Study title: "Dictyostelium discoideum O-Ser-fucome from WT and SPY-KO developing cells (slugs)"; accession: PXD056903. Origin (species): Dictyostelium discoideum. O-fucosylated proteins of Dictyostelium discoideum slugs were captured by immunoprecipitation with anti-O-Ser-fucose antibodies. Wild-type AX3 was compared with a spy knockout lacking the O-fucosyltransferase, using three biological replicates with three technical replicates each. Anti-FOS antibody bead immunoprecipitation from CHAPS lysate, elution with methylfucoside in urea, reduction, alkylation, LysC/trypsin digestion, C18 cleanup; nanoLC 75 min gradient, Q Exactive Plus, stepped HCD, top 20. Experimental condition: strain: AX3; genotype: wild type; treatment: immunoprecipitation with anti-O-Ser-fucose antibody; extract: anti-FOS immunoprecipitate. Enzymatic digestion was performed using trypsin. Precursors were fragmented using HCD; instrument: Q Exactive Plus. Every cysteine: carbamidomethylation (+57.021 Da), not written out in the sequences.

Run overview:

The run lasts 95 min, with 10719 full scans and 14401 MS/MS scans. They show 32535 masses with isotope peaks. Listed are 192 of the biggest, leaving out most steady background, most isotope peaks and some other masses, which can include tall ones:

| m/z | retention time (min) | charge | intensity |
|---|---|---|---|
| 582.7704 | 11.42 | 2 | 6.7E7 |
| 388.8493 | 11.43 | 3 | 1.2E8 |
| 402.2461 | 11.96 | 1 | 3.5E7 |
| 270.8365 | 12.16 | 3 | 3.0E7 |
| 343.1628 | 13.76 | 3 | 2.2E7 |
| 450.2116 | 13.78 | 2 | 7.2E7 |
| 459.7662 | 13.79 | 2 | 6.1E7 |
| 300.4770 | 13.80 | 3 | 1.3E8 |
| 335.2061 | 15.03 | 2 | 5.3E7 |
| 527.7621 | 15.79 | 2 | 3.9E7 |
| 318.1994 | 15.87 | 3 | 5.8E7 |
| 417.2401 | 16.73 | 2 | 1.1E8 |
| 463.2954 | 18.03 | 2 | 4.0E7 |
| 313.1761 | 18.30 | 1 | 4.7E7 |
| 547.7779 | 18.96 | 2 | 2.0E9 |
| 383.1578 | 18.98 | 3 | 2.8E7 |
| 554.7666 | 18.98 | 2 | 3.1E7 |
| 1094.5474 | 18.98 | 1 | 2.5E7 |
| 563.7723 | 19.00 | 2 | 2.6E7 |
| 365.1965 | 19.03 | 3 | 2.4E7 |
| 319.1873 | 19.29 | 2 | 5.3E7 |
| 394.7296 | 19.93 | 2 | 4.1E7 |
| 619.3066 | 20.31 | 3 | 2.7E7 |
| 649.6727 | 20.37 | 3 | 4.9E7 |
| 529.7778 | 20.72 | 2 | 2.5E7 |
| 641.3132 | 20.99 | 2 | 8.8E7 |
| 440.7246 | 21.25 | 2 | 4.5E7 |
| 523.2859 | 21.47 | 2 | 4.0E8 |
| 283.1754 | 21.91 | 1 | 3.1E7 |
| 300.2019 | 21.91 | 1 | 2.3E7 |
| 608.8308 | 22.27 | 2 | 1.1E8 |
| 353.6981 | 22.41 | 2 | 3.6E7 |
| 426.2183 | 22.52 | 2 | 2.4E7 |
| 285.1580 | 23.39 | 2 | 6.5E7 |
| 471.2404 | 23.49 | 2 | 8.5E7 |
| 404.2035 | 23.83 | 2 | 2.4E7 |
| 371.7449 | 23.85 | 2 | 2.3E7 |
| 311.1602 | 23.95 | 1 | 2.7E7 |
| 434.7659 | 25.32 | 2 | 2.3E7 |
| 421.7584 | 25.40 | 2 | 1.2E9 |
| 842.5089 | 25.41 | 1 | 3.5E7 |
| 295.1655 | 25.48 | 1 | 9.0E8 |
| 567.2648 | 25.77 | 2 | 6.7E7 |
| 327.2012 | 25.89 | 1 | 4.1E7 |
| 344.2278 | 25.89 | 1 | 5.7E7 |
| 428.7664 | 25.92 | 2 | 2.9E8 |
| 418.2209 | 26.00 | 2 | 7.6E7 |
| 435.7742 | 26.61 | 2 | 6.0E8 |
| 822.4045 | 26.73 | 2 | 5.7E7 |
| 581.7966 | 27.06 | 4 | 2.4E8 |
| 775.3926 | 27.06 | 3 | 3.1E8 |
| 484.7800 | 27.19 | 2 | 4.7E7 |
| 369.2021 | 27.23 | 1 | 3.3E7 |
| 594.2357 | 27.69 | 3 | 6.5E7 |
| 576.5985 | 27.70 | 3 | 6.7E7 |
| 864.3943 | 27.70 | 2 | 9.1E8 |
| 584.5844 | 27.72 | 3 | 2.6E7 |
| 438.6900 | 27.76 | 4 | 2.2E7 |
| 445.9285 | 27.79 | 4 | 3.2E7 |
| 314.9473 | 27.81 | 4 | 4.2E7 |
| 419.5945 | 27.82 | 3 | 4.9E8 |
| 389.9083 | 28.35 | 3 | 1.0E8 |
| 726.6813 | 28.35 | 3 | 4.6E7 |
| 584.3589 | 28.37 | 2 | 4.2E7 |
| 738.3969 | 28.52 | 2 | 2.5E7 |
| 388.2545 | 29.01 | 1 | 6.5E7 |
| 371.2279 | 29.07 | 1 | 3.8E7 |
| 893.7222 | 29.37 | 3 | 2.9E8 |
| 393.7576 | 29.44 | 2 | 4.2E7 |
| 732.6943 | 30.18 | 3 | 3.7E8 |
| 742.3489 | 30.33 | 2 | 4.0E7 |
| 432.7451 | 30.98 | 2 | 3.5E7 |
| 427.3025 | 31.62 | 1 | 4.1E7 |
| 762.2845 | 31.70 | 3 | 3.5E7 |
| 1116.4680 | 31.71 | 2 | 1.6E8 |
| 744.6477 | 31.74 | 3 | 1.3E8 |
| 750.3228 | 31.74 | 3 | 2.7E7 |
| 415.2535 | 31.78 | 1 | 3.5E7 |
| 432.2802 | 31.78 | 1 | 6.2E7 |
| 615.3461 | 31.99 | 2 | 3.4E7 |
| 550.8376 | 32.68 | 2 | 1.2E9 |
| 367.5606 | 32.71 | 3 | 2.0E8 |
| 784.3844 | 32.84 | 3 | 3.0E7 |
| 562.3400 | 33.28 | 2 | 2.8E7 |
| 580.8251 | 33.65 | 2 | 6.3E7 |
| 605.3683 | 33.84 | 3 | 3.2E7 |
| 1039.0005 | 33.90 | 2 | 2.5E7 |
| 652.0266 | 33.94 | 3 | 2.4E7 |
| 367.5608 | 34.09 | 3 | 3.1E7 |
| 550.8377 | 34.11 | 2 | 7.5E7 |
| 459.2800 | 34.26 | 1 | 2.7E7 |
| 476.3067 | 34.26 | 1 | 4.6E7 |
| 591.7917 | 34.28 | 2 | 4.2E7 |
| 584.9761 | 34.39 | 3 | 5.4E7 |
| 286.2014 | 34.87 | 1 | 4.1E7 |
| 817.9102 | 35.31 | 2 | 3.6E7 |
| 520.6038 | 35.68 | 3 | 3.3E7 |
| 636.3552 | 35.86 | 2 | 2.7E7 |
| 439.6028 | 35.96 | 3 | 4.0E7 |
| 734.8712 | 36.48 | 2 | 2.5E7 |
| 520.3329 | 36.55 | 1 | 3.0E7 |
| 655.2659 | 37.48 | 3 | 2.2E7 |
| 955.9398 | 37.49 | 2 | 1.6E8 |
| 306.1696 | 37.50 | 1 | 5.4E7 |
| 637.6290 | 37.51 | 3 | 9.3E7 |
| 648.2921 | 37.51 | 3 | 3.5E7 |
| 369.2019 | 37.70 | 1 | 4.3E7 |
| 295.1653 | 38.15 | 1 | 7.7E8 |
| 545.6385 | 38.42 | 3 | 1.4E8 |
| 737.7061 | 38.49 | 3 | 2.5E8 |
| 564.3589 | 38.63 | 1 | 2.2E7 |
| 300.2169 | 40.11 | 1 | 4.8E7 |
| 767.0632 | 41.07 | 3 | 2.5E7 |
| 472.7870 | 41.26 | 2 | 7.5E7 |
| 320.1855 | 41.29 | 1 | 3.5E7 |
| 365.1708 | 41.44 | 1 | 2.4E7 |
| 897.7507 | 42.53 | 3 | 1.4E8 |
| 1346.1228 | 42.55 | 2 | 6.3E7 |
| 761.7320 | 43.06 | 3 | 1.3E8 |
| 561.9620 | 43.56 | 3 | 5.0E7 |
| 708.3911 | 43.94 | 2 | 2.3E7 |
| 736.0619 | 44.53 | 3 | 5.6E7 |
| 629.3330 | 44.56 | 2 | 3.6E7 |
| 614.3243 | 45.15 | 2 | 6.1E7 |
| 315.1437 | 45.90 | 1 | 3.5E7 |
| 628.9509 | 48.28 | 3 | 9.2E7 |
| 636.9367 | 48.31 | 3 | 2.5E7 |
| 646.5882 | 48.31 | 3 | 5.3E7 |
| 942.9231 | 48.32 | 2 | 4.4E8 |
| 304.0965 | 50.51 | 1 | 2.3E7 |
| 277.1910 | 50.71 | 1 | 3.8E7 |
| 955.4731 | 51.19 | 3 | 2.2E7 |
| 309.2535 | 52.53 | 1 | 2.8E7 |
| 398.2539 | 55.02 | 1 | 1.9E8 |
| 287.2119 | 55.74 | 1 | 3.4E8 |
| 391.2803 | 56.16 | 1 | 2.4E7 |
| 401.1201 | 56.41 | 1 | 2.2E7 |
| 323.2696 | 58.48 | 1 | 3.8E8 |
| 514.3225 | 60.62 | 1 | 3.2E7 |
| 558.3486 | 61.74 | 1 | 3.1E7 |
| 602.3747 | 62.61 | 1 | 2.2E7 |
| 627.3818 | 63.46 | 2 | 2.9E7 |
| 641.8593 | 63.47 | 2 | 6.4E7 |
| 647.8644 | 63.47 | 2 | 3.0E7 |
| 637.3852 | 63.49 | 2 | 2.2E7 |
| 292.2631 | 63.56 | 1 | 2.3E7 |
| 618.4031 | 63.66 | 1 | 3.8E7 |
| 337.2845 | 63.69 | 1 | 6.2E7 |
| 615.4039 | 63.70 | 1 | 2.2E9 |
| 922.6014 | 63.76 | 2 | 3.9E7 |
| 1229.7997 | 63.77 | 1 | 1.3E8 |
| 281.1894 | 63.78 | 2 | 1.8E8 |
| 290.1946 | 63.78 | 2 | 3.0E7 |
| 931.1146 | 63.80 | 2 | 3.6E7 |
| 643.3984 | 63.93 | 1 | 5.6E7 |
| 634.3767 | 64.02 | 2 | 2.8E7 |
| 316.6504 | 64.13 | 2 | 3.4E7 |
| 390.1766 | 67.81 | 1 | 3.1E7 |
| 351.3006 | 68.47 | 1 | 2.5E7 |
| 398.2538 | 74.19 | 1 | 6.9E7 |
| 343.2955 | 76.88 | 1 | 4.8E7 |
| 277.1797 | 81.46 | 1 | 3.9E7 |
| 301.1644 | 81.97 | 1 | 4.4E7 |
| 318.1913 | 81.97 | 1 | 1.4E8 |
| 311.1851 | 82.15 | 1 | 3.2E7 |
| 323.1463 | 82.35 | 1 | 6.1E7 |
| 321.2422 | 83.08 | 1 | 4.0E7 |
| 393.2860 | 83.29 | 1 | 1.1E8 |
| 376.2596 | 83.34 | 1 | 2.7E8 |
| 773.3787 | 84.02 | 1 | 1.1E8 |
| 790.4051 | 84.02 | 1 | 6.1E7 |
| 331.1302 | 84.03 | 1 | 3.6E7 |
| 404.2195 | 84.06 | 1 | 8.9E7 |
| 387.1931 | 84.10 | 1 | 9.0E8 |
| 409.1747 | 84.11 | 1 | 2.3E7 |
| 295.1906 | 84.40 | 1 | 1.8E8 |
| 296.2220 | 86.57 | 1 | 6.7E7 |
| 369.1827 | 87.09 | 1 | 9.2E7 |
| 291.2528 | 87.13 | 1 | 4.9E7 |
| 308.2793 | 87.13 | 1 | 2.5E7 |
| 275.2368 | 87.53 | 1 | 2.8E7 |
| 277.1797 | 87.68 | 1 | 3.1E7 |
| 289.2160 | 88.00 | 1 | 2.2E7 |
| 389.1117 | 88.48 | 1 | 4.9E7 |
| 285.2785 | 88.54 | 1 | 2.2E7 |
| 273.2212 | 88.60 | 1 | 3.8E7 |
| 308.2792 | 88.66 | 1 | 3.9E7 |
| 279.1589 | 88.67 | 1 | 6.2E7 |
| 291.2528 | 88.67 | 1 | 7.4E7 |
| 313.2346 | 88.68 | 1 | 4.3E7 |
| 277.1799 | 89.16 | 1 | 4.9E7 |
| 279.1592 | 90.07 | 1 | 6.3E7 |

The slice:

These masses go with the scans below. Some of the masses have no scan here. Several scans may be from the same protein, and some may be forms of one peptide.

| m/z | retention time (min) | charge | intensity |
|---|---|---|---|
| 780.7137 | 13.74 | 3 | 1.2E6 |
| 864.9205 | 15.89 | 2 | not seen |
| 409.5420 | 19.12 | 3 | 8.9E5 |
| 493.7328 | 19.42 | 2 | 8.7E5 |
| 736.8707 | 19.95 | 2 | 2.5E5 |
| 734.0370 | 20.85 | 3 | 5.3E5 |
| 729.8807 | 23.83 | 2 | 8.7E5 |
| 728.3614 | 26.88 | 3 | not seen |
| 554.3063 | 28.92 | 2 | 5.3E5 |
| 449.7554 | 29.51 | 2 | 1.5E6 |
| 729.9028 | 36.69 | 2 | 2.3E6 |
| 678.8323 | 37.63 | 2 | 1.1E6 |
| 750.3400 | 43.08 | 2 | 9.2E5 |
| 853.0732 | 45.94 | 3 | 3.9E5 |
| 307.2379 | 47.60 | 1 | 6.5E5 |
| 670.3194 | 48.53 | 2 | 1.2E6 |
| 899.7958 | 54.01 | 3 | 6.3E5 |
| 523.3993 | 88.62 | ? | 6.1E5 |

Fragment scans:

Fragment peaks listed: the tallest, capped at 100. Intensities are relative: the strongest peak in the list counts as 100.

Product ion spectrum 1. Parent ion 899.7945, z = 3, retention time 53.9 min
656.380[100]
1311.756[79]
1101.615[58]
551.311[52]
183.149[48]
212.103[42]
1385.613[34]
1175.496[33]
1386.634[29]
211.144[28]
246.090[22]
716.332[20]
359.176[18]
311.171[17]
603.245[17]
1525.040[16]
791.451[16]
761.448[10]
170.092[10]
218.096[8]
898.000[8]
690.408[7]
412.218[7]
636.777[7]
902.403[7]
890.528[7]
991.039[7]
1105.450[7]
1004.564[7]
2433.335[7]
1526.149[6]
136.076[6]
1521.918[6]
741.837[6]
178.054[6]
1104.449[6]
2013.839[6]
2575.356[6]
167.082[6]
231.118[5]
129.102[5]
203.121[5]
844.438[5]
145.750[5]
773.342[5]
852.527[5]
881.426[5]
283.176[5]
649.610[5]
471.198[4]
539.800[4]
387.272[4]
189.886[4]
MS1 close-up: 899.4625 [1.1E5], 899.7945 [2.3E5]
Top hit: NMIEDIGESDAPIPLPNVTSTILEK isolated at M+1
Probability correct: 99%
Protein: SCF ubiquitin ligase complex protein SKP1b (fpaB-1, Q557E4)
Peak labels: 690.408 y6 | 791.451 y7 | 890.528 y8 | 1004.564 y9 | 1101.615 y10 | 551.311 y10 2+ | 1311.756 y12 | 656.380 y12 2+ | 1521.918 y14 | 761.448 y14 2+ | 898.000 y17 2+ | 991.039 y19 2+ | 246.090 b2 | 359.176 b3 | 603.245 b5 | 716.332 b6 | 773.342 b7 | 902.403 b8 | 1104.449 b10 | 1175.496 b11 | 1385.613 b13 | 129.102 y1-H2O | 471.198 b4-NH3 | 218.096 a2 | 183.149 internal PI-CO | 211.144 internal PI | 212.103 internal PN | 311.171 internal PNV | 412.218 internal PNVT | 1105.450 b10 isotope

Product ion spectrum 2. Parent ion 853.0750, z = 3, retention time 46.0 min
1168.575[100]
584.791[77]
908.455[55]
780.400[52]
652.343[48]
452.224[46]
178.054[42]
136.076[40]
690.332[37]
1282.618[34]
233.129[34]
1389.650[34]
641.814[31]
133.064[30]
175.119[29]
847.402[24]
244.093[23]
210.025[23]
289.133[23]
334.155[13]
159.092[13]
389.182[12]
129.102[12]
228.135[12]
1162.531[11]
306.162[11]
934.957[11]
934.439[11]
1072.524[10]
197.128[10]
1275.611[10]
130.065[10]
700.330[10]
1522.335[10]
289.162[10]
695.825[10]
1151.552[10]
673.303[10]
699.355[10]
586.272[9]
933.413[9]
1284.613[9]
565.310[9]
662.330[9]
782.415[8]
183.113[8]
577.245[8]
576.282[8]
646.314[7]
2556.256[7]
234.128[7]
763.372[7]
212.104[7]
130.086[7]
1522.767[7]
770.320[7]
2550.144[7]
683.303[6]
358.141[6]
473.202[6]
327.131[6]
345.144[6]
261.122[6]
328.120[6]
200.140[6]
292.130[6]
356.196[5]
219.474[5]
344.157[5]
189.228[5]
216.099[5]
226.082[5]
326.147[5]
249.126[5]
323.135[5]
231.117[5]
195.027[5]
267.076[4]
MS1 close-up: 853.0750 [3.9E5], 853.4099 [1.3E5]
Top hit: WFENIDQTQLNPYQQSIYNR
Probability correct: 99%
Protein: Uncharacterized protein (DDB_G0274265, Q86AU2)
Peak labels: 175.119 y1 | 289.162 y2 | 452.224 y3 | 565.310 y4 | 652.343 y5 | 780.400 y6 | 908.455 y7 | 1168.575 y9 | 584.791 y9 2+ | 1282.618 y10 | 641.814 y10 2+ | 934.439 y15 2+ | 334.155 b2 | 577.245 b4 | 690.332 b5 | 933.413 b7 | 1162.531 b9 | 1275.611 b10 | 1389.650 b11 | 763.372 y6-NH3 | 1151.552 y9-NH3 | 576.282 y9-NH3 2+ | 673.303 b5-NH3 | 306.162 a2 | 662.330 a5 | 847.402 prec-NH3 3+ | 200.140 internal NI-CO | 212.104 internal NP | 216.099 internal QS | 226.082 internal EN-H2O | 228.135 internal NI | 233.129 internal PY-CO | 244.093 internal EN | 261.122 internal PY | 292.130 internal YQ | 326.147 internal QQS-H2O | 344.157 internal QQS | 356.196 internal QLN | 389.182 internal PYQ | 473.202 internal DQTQ | 136.076 imm Y | 159.092 imm W

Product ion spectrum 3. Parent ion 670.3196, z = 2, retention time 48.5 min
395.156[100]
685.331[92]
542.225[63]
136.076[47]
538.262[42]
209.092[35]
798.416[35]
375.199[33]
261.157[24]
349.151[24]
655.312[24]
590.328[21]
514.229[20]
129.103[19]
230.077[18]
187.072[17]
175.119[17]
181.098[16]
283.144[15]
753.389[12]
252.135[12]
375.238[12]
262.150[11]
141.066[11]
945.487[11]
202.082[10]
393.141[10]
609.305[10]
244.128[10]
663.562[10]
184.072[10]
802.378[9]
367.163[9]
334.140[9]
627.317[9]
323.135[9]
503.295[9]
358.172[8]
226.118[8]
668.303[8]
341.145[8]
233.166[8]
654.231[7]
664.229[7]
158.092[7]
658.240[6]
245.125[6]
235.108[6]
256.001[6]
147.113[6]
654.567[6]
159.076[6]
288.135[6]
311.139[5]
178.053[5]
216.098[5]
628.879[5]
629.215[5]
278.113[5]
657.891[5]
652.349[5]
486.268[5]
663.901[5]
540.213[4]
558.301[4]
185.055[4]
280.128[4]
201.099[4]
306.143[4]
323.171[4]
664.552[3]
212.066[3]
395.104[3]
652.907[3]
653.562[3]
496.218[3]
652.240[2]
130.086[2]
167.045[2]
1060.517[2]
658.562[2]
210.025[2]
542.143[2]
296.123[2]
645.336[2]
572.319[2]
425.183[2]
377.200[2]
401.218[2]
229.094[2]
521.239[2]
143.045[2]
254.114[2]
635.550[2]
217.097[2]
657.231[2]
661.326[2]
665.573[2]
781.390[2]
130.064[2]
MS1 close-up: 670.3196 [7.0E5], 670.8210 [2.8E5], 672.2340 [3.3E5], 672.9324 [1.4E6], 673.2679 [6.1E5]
Top hit: (-17.03)-QPADFIFYNNK
Probability correct: 99%
Protein: cAMP-binding protein 2 (capB, P34122)
Peak labels: 147.113 y1 | 261.157 y2 | 375.199 y3 | 538.262 y4 | 685.331 y5 | 798.416 y6 | 945.487 y7 | 1060.517 y8 | 209.092 b2 | 280.128 b3 | 395.156 b4 | 542.225 b5 | 655.312 b6 | 802.378 b7 | 129.103 y1-H2O | 130.086 y1-NH3 | 244.128 y2-NH3 | 358.172 y3-NH3 | 521.239 y4-NH3 | 668.303 y5-NH3 | 781.390 y6-NH3 | 181.098 a2 | 252.135 a3 | 367.163 a4 | 514.229 a5 | 627.317 a6 | 159.076 internal AD-CO | 187.072 internal AD | 201.099 internal NN-CO | 229.094 internal NN | 278.113 internal YN | 283.144 internal FY-CO | 311.139 internal FY | 334.140 internal ADF | 425.183 internal FYN | 136.076 imm Y

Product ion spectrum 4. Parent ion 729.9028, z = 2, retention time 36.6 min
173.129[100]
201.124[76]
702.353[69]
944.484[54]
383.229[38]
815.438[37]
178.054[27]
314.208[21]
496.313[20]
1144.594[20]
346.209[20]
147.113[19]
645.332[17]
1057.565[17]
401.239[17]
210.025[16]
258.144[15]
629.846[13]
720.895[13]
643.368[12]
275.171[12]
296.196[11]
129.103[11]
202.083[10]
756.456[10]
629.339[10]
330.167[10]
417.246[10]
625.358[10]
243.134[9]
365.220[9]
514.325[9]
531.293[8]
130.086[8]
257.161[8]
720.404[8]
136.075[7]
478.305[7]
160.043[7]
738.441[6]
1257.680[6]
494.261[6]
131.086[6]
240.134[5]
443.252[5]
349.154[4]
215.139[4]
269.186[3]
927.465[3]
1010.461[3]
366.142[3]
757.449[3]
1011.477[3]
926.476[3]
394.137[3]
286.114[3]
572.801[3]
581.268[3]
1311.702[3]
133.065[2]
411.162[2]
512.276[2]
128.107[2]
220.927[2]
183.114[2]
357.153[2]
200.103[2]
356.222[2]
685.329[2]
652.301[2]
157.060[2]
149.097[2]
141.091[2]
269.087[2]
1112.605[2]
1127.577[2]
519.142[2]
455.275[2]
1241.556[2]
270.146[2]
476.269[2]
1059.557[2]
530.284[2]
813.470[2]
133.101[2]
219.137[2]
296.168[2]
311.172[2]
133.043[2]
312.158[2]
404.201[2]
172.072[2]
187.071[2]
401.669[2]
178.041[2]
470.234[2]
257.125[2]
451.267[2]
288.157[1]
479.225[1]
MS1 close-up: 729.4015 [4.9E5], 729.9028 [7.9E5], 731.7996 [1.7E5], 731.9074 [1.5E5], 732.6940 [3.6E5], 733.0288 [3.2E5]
Top hit: SILSIEIGNNAAQK isolated at M+1
Probability correct: 99%
Protein: Uncharacterized protein (DDB_G0274265, Q86AU2)
Peak labels: 147.113 y1 | 275.171 y2 | 346.209 y3 | 417.246 y4 | 531.293 y5 | 645.332 y6 | 702.353 y7 | 815.438 y8 | 944.484 y9 | 1057.565 y10 | 1144.594 y11 | 572.801 y11 2+ | 1257.680 y12 | 629.339 y12 2+ | 201.124 b2 | 314.208 b3 | 401.239 b4 | 514.325 b5 | 643.368 b6 | 756.456 b7 | 813.470 b8 | 1112.605 b11 | 1311.702 b13 | 129.103 y1-H2O | 130.086 y1-NH3 | 257.161 y2-H2O | 258.144 y2-NH3 | 685.329 y7-NH3 | 926.476 y9-H2O | 1127.577 y11-NH3 | 183.114 b2-H2O | 296.196 b3-H2O | 383.229 b4-H2O | 496.313 b5-H2O | 625.358 b6-H2O | 738.441 b7-H2O | 173.129 a2 | 720.895 prec-NH3 2+ | 172.072 internal GN | 200.103 internal AQ | 215.139 internal IE-CO | 243.134 internal IE | 257.125 internal NAA | 286.114 internal GNN | 312.158 internal SIE-H2O | 330.167 internal SIE | 357.153 internal GNNA | 443.252 internal LSIE | 629.846 y12 2+ isotope

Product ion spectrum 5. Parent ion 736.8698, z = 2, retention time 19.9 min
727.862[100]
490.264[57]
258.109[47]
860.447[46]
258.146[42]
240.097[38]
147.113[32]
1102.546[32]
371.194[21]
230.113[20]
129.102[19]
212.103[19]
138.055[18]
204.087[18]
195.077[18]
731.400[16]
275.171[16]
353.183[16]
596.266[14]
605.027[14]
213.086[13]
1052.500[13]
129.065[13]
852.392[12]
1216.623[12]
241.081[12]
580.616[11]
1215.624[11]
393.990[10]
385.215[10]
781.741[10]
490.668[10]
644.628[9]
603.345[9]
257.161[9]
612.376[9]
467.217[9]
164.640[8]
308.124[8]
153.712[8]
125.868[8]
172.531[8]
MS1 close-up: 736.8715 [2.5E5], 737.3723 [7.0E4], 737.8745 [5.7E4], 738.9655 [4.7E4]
Top hit: QEINQEQLSQQK
Probability correct: 99%
Protein: Uncharacterized protein (DDB_G0274265, Q86AU2)
Peak labels: 147.113 y1 | 275.171 y2 | 490.264 y4 | 603.345 y5 | 731.400 y6 | 860.447 y7 | 1102.546 y9 | 1215.624 y10 | 258.109 b2 | 371.194 b3 | 129.102 y1-H2O | 257.161 y2-H2O | 258.146 y2-NH3 | 240.097 b2-H2O | 241.081 b2-NH3 | 353.183 b3-H2O | 596.266 b5-NH3 | 852.392 b7-H2O | 1052.500 b9-H2O | 230.113 a2 | 727.862 prec-H2O 2+ | 1216.623 y10 isotope

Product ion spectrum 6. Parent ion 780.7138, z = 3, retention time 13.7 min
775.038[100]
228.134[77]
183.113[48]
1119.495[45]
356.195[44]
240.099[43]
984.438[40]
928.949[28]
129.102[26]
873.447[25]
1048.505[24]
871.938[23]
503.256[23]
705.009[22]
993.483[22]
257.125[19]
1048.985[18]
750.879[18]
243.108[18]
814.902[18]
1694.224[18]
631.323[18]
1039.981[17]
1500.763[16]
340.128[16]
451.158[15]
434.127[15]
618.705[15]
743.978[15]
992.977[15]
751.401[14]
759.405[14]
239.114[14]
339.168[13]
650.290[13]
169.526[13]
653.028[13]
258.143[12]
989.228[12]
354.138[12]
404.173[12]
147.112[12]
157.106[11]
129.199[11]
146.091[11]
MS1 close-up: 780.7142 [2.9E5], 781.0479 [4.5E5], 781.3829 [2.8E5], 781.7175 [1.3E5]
Top hit: LNQQNNQQQEELNKQNNQK
Probability correct: 99%
Protein: Uncharacterized protein (DDB_G0274265, Q86AU2)
Peak labels: 147.112 y1 | 503.256 y4 | 631.323 y5 | 759.405 y6 | 873.447 y7 | 1500.763 y12 | 750.879 y12 2+ | 814.902 y13 2+ | 871.938 y14 2+ | 928.949 y15 2+ | 992.977 y16 2+ | 705.009 y17 3+ | 228.134 b2 | 356.195 b3 | 129.102 y1-H2O | 258.143 y2-NH3 | 1048.505 y17-NH3 2+ | 339.168 b3-NH3 | 775.038 prec-NH3 3+ | 243.108 internal NQ | 257.125 internal QQ | 993.483 y16 2+ isotope

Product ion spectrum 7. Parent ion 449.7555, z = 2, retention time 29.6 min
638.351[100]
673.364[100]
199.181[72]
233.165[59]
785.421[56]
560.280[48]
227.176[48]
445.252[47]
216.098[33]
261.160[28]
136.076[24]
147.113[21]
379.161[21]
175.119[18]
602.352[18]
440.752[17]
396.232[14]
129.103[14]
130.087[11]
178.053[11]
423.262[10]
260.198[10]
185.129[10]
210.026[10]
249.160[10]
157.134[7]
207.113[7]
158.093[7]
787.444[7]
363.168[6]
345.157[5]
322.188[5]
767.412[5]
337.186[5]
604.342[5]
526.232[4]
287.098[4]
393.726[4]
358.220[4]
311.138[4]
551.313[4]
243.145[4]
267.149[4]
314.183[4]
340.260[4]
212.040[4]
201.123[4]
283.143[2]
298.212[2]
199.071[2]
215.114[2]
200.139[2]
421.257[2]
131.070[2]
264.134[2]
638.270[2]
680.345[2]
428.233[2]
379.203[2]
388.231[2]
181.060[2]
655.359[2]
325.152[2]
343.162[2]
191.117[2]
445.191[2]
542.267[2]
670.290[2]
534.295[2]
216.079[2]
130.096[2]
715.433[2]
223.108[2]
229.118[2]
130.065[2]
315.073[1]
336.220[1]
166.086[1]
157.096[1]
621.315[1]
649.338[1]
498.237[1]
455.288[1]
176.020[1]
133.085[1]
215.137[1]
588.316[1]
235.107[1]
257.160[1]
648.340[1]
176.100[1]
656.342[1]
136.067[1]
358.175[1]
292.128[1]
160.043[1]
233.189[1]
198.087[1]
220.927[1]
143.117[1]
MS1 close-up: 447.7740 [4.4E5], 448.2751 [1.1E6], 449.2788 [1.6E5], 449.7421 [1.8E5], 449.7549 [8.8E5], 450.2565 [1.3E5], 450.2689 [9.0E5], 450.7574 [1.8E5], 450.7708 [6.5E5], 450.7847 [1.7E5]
Top hit: IFSQYIK
Probability correct: 90%
Protein: Large ribosomal subunit protein uL18 (rpl5, Q54XX3)
Peak labels: 147.113 y1 | 260.198 y2 | 423.262 y3 | 638.351 y5 | 785.421 y6 | 261.160 b2 | 129.103 y1-H2O | 130.087 y1-NH3 | 534.295 y4-NH3 | 767.412 y6-H2O | 233.165 a2 | 440.752 prec-H2O 2+ | 345.157 internal FSQ-H2O | 363.168 internal FSQ | 379.161 internal SQY | 526.232 internal FSQY | 136.076 imm Y
Probably mixed in: LLLDGGGVR/2 at m/z 450.27, with 175.119 y1 | 227.176 b2 | 340.260 b3 | 388.231 y4 | 445.252 y5 | 455.288 b4 | 560.280 y6 | 673.364 y7

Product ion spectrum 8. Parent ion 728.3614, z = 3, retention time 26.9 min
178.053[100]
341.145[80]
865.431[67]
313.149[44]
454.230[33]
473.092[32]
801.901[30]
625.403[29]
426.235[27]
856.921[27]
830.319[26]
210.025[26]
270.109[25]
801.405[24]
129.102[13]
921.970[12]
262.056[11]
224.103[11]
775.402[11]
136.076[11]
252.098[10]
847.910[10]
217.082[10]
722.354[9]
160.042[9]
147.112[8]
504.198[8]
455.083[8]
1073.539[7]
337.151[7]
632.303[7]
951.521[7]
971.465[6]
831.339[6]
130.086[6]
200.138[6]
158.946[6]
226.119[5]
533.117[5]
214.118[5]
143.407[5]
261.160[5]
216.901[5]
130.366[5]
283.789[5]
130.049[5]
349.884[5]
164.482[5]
Top hit: (-17.03)-QSAAIQTDVNVANKQNQENK
Probability correct: 90%
Protein: Uncharacterized protein (DDB_G0274265, Q86AU2)
Peak labels: 147.112 y1 | 261.160 y2 | 632.303 y5 | 1073.539 y9 | 801.405 y14 2+ | 865.431 y15 2+ | 921.970 y16 2+ | 270.109 b3 | 341.145 b4 | 454.230 b5 | 129.102 y1-H2O | 130.086 y1-NH3 | 856.921 y15-NH3 2+ | 252.098 b3-H2O | 313.149 a4 | 426.235 a5 | 722.354 prec-H2O 3+ | 801.901 y14 2+ isotope

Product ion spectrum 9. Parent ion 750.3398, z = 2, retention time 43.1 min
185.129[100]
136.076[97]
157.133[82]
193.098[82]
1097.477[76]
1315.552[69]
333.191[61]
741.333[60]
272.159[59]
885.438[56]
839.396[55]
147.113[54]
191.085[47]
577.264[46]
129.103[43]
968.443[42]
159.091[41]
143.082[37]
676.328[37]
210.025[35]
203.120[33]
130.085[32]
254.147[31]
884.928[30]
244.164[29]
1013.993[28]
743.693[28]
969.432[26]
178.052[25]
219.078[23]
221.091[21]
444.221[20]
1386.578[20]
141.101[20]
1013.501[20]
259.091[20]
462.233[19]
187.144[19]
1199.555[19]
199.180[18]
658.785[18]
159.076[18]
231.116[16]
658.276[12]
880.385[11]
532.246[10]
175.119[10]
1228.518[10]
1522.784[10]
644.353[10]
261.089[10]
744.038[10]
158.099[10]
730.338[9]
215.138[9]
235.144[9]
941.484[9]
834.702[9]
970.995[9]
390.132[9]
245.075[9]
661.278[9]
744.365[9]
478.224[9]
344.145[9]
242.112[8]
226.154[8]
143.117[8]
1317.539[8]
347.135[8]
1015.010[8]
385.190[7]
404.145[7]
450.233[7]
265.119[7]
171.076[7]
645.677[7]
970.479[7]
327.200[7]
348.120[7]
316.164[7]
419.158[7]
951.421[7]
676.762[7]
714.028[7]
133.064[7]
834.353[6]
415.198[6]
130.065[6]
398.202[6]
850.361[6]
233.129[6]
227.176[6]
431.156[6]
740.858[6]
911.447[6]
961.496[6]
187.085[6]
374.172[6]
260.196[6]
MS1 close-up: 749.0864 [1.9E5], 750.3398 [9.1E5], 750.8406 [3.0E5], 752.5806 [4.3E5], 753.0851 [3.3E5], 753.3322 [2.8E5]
Top hit: LASMEEYVDEWK
Probability correct: 99%
Protein: Uncharacterized protein (DDB_G0274265, Q86AU2)
Peak labels: 147.113 y1 | 333.191 y2 | 462.233 y3 | 577.264 y4 | 676.328 y5 | 839.396 y6 | 968.443 y7 | 1097.477 y8 | 1228.518 y9 | 1315.552 y10 | 658.276 y10 2+ | 1386.578 y11 | 185.129 b2 | 272.159 b3 | 532.246 b5 | 661.278 b6 | 129.103 y1-H2O | 130.085 y1-NH3 | 316.164 y2-NH3 | 444.221 y3-H2O | 951.421 y7-NH3 | 254.147 b3-H2O | 385.190 b4-H2O | 157.133 a2 | 244.164 a3 | 741.333 prec-H2O 2+ | 159.076 internal AS | 191.085 internal SM-CO | 219.078 internal SM | 245.075 internal DE | 259.091 internal EE | 261.089 internal ME | 344.145 internal VDE | 348.120 internal SME | 390.132 internal MEE | 419.158 internal ASME | 431.156 internal DEW | 136.076 imm Y | 159.091 imm W

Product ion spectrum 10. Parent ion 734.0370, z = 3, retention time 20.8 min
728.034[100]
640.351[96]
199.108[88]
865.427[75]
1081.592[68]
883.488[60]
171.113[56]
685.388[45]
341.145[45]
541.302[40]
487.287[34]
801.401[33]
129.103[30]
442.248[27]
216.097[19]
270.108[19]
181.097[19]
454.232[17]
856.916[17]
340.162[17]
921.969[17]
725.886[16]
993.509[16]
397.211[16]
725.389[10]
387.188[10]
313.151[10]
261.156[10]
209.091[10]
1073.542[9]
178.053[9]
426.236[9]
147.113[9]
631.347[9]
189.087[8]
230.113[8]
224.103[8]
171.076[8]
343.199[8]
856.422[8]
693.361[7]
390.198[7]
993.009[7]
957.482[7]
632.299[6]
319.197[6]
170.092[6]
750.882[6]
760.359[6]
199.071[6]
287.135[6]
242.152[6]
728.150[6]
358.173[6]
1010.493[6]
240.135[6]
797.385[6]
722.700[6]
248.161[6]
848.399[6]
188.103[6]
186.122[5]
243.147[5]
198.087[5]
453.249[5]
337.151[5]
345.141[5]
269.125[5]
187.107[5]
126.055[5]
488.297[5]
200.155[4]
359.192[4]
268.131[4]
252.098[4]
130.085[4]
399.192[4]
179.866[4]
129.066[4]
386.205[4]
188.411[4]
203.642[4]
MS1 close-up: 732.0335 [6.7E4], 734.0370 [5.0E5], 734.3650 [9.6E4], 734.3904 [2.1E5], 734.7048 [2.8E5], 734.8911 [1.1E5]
Against scan 8, this peptide measures about 17.03 Da heavier. Shared peaks include scan 8's y1, y2, y5, y9, y14 2+, y15 2+ and y16 2+. Shifted by that mass: that scan's b3 to 287.135, b4 to 358.173.
Top hit: QSAAIQTDVNVANKQNQENK
Probability correct: 99%
Protein: Uncharacterized protein (DDB_G0274265, Q86AU2)
Peak labels: 147.113 y1 | 261.156 y2 | 390.198 y3 | 632.299 y5 | 760.359 y6 | 1073.542 y9 | 693.361 y12 2+ | 801.401 y14 2+ | 865.427 y15 2+ | 921.969 y16 2+ | 957.482 y17 2+ | 993.009 y18 2+ | 216.097 b2 | 287.135 b3 | 358.173 b4 | 129.103 y1-H2O | 130.085 y1-NH3 | 243.147 y2-H2O | 856.422 y15-H2O 2+ | 856.916 y15-NH3 2+ | 198.087 b2-H2O | 199.071 b2-NH3 | 269.125 b3-H2O | 270.108 b3-NH3 | 340.162 b4-H2O | 341.145 b4-NH3 | 453.249 b5-H2O | 454.232 b5-NH3 | 797.385 b8-H2O | 1010.493 b10-H2O | 188.103 a2 | 728.034 prec-H2O 3+ | 230.113 internal SAA | 343.199 internal IQT | 345.141 internal QTD | 993.509 y18 2+ isotope

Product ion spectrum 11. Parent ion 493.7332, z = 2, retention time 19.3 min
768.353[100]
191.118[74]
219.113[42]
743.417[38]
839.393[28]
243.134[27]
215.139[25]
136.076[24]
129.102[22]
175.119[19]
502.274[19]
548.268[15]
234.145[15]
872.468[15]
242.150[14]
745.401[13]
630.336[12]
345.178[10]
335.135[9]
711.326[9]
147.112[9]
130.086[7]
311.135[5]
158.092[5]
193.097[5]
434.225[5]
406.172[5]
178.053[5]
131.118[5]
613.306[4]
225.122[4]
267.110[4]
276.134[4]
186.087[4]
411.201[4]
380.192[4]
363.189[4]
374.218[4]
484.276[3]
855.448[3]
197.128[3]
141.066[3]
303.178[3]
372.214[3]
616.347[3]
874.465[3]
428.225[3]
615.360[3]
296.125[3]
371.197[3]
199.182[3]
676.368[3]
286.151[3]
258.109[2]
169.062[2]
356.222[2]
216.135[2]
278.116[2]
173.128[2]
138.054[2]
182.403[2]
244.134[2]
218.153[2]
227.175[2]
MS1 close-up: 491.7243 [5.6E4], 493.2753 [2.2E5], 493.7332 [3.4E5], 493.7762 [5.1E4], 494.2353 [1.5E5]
Top hit: FAGYNAESK
Probability correct: 99%
Protein: Large ribosomal subunit protein uL18 (rpl5, Q54XX3)
Peak labels: 147.112 y1 | 234.145 y2 | 363.189 y3 | 434.225 y4 | 548.268 y5 | 711.326 y6 | 768.353 y7 | 839.393 y8 | 219.113 b2 | 276.134 b3 | 129.102 y1-H2O | 130.086 y1-NH3 | 216.135 y2-H2O | 345.178 y3-H2O | 191.118 a2 | 158.092 internal NA-CO | 186.087 internal NA | 278.116 internal YN | 335.135 internal GYN | 406.172 internal AGYN | 136.076 imm Y

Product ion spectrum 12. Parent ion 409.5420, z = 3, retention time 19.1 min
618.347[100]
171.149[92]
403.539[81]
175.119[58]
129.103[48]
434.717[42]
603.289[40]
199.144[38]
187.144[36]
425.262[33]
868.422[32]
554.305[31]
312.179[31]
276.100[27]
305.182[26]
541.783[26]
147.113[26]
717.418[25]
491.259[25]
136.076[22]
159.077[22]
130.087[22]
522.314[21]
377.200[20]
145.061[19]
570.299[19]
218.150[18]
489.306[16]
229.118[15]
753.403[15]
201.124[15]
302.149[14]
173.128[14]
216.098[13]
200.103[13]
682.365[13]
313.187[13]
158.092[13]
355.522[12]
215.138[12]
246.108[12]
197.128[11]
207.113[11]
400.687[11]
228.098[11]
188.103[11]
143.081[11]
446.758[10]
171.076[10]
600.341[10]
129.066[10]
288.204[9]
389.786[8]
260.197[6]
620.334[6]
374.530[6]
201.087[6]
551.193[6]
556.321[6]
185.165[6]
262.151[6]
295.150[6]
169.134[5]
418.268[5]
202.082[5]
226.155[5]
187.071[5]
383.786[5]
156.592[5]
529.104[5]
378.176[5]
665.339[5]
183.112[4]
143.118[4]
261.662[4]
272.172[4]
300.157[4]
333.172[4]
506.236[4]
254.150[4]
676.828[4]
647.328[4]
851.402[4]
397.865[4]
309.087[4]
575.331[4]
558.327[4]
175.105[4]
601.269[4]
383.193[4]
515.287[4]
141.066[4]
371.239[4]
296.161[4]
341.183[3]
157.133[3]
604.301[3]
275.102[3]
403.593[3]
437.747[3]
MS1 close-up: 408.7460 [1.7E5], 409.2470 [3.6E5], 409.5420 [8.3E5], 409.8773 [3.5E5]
Top hit: SGTIDAQEIHR
Probability correct: 99%
Protein: Penta-EF hand domain-containing protein 1 (pefA, Q95YL5)
Peak labels: 175.119 y1 | 312.179 y2 | 156.592 y2 2+ | 425.262 y3 | 554.305 y4 | 682.365 y5 | 753.403 y6 | 377.200 y6 2+ | 868.422 y7 | 434.717 y7 2+ | 491.259 y8 2+ | 541.783 y9 2+ | 570.299 y10 2+ | 145.061 b2 | 246.108 b3 | 158.092 y1-NH3 | 295.150 y2-NH3 | 665.339 y5-NH3 | 333.172 y5-NH3 2+ | 851.402 y7-NH3 | 228.098 b3-H2O | 341.183 b4-H2O | 403.539 prec-H2O 3+ | 300.157 internal IDA
Probably mixed in: VVEALSAK/2 at m/z 408.75, with 147.113 y1 | 199.144 b2 | 218.150 y2 | 305.182 y3 | 418.268 y4 | 489.306 y5 | 618.347 y6 | 717.418 y7

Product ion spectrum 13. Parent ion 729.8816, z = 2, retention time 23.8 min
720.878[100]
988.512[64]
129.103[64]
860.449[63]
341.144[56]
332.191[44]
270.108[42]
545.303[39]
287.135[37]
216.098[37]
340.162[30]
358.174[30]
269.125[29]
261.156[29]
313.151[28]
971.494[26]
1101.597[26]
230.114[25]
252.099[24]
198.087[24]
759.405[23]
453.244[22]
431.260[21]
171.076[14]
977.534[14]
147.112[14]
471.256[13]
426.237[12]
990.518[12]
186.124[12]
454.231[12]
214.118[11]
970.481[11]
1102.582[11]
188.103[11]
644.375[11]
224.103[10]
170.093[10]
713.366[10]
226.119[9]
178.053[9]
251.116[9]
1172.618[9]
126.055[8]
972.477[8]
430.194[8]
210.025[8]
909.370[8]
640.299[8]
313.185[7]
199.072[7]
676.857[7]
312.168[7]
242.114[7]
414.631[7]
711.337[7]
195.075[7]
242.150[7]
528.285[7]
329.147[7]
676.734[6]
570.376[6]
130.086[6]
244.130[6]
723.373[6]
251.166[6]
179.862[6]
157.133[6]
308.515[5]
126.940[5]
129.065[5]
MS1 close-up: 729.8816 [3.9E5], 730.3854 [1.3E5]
Relative to scan 10, this peptide measures about 741.34 Da lighter. Recurring here: scan 10's b2, b3, b4, y1 and y2.
Top hit: QSAAIQTDVNVANK
Probability correct: 99%
Protein: Uncharacterized protein (DDB_G0274265, Q86AU2)
Peak labels: 147.112 y1 | 261.156 y2 | 332.191 y3 | 431.260 y4 | 545.303 y5 | 644.375 y6 | 759.405 y7 | 860.449 y8 | 988.512 y9 | 1101.597 y10 | 1172.618 y11 | 216.098 b2 | 287.135 b3 | 358.174 b4 | 471.256 b5 | 129.103 y1-H2O | 130.086 y1-NH3 | 244.130 y2-NH3 | 528.285 y5-NH3 | 970.481 y9-H2O | 971.494 y9-NH3 | 198.087 b2-H2O | 199.072 b2-NH3 | 269.125 b3-H2O | 270.108 b3-NH3 | 340.162 b4-H2O | 341.144 b4-NH3 | 453.244 b5-H2O | 454.231 b5-NH3 | 188.103 a2 | 720.878 prec-H2O 2+ | 186.124 internal VN-CO | 214.118 internal VN | 230.114 internal QT | 242.150 internal IQ | 313.185 internal AIQ | 329.147 internal DVN | 430.194 internal TDVN

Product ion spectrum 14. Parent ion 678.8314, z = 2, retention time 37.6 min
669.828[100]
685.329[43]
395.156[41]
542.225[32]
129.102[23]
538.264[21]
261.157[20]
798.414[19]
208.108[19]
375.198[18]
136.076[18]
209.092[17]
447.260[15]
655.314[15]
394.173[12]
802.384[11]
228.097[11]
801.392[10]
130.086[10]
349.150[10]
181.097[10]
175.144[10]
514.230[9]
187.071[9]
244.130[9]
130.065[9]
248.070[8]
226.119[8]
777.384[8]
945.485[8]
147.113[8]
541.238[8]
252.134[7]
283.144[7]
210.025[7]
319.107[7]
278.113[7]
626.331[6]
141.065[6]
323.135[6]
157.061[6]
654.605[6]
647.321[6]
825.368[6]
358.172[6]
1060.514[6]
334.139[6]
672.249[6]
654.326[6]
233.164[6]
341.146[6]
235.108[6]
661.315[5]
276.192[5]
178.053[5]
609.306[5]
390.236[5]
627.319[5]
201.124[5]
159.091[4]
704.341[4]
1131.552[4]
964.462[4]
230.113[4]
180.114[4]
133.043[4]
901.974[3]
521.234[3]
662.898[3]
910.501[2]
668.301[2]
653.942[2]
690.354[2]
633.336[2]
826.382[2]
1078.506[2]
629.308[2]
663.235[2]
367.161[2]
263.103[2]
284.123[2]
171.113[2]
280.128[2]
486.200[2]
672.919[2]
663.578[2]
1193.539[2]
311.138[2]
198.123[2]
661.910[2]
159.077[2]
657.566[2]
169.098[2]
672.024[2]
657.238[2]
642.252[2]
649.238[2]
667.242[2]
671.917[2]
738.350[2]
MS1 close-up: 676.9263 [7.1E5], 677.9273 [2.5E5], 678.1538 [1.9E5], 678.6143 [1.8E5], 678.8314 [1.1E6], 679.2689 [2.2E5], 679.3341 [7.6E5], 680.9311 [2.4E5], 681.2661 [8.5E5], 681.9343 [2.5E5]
Compared with scan 3, this peptide measures about 17.02 Da heavier. Recurring here: scan 3's y1, y2, y3, y4, y5, y6, y7 and y8. Moved by the same mass: that scan's b2 to 226.119.
Top hit: QPADFIFYNNK
Probability correct: 99%
Protein: cAMP-binding protein 2 (capB, P34122)
Peak labels: 147.113 y1 | 261.157 y2 | 375.198 y3 | 538.264 y4 | 685.329 y5 | 798.414 y6 | 945.485 y7 | 1060.514 y8 | 1131.552 y9 | 226.119 b2 | 129.102 y1-H2O | 130.086 y1-NH3 | 244.130 y2-NH3 | 358.172 y3-NH3 | 521.234 y4-NH3 | 668.301 y5-NH3 | 208.108 b2-H2O | 209.092 b2-NH3 | 280.128 b3-NH3 | 394.173 b4-H2O | 395.156 b4-NH3 | 541.238 b5-H2O | 542.225 b5-NH3 | 654.326 b6-H2O | 655.314 b6-NH3 | 801.392 b7-H2O | 802.384 b7-NH3 | 964.462 b8-H2O | 1078.506 b9-H2O | 1193.539 b10-NH3 | 198.123 a2 | 669.828 prec-H2O 2+ | 159.077 internal AD-CO | 169.098 internal PA | 187.071 internal AD | 235.108 internal DF-CO | 263.103 internal DF | 278.113 internal YN | 283.144 internal FY-CO | 284.123 internal PAD | 311.138 internal FY | 334.139 internal ADF | 136.076 imm Y

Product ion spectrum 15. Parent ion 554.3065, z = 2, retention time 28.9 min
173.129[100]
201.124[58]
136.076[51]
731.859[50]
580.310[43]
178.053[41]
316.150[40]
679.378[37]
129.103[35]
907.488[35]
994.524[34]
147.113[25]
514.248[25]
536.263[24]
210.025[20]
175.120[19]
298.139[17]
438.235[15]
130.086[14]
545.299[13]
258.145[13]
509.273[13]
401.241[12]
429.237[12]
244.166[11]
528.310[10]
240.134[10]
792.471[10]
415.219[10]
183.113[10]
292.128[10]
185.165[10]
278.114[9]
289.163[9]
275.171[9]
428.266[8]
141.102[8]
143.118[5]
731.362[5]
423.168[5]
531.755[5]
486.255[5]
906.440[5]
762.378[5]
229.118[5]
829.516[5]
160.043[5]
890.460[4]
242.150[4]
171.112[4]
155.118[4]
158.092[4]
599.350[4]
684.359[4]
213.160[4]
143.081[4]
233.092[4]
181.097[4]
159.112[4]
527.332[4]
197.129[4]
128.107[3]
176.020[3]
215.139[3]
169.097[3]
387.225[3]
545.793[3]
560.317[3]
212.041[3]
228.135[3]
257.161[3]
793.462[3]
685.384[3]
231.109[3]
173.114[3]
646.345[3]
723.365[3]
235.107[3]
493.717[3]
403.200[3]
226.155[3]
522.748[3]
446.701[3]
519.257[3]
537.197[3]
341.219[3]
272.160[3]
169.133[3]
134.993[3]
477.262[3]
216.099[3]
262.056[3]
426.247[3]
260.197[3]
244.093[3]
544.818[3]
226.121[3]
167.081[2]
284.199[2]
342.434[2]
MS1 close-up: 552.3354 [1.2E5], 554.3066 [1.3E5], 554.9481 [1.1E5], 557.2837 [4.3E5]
Top hit: ISDLVAAYQK
Probability correct: 99%
Protein: Uncharacterized protein (DDB_G0288329, Q54J36)
Peak labels: 147.113 y1 | 275.171 y2 | 438.235 y3 | 509.273 y4 | 580.310 y5 | 679.378 y6 | 792.471 y7 | 907.488 y8 | 994.524 y9 | 201.124 b2 | 316.150 b3 | 429.237 b4 | 528.310 b5 | 599.350 b6 | 129.103 y1-H2O | 130.086 y1-NH3 | 257.161 y2-H2O | 258.145 y2-NH3 | 890.460 y8-NH3 | 183.113 b2-H2O | 298.139 b3-H2O | 173.129 a2 | 401.241 a4 | 545.299 prec-H2O 2+ | 545.793 prec-NH3 2+ | 143.081 internal AA | 143.118 internal VA-CO | 171.112 internal VA | 185.165 internal LV-CO | 213.160 internal LV | 229.118 internal DL | 235.107 internal AY | 242.150 internal VAA | 284.199 internal LVA | 292.128 internal YQ | 415.219 internal SDLV | 136.076 imm Y

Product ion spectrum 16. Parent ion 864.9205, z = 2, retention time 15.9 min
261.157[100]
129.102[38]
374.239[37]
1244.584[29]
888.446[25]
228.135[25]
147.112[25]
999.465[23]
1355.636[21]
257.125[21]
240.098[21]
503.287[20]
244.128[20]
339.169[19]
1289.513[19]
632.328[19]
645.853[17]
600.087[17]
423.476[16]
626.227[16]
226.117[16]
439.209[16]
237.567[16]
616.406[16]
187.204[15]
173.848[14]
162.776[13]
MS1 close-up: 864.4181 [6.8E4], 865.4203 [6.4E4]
Top hit: LNQQNNQQQEELNK isolated at M+1
Probability correct: 99%
Protein: Uncharacterized protein (DDB_G0274265, Q86AU2)
Peak labels: 147.112 y1 | 261.157 y2 | 374.239 y3 | 503.287 y4 | 632.328 y5 | 888.446 y7 | 1244.584 y10 | 228.135 b2 | 129.102 y1-H2O | 244.128 y2-NH3 | 999.465 y8-NH3 | 1355.636 y11-NH3 | 339.169 b3-NH3 | 257.125 internal QQ

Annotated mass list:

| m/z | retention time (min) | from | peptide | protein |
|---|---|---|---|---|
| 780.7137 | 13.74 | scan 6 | LNQQNNQQQEELNKQNNQK | Uncharacterized protein (Q86AU2) |
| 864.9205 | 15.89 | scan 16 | LNQQNNQQQEELNK isolated at M+1 | Uncharacterized protein (Q86AU2) |
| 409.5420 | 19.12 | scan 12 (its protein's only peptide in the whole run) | SGTIDAQEIHR | pefA (rests on one peptide) |
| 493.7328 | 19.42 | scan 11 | FAGYNAESK | rpl5 |
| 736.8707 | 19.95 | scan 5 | QEINQEQLSQQK | Uncharacterized protein (Q86AU2) |
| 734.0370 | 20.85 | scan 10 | QSAAIQTDVNVANKQNQENK | Uncharacterized protein (Q86AU2) |
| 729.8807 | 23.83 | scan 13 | QSAAIQTDVNVANK | Uncharacterized protein (Q86AU2) |
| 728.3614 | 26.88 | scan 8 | (-17.03)-QSAAIQTDVNVANKQNQENK | Uncharacterized protein (Q86AU2) |
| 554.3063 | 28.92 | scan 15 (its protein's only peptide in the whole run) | ISDLVAAYQK | Uncharacterized protein (Q54J36) (rests on one peptide) |
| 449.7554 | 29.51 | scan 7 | IFSQYIK | rpl5 |
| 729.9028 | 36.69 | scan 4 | SILSIEIGNNAAQK isolated at M+1 | Uncharacterized protein (Q86AU2) |
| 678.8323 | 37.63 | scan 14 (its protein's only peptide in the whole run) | QPADFIFYNNK | capB (rests on one peptide) |
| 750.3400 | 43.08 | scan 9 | LASMEEYVDEWK | Uncharacterized protein (Q86AU2) |
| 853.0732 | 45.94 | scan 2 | WFENIDQTQLNPYQQSIYNR | Uncharacterized protein (Q86AU2) |
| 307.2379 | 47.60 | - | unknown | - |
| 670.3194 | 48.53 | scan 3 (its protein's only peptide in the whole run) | (-17.03)-QPADFIFYNNK | capB (rests on one peptide) |
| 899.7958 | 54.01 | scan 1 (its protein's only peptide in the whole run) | NMIEDIGESDAPIPLPNVTSTILEK isolated at M+1 | fpaB-1 (rests on one peptide) |
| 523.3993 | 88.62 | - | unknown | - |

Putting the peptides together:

- Scans 2, 4, 5, 6, 8, 9, 10, 13 and 16: 8 peptides of Uncharacterized protein (DDB_G0274265, Q86AU2). These scans cover residues 28-59, 227-238, 245-263, 401-414 and 421-440 of its 600 residues.
- Scans 7 and 11: 2 peptides of Large ribosomal subunit protein uL18 (rpl5, Q54XX3). These scans cover residues 180-188 and 222-228 of its 292 residues.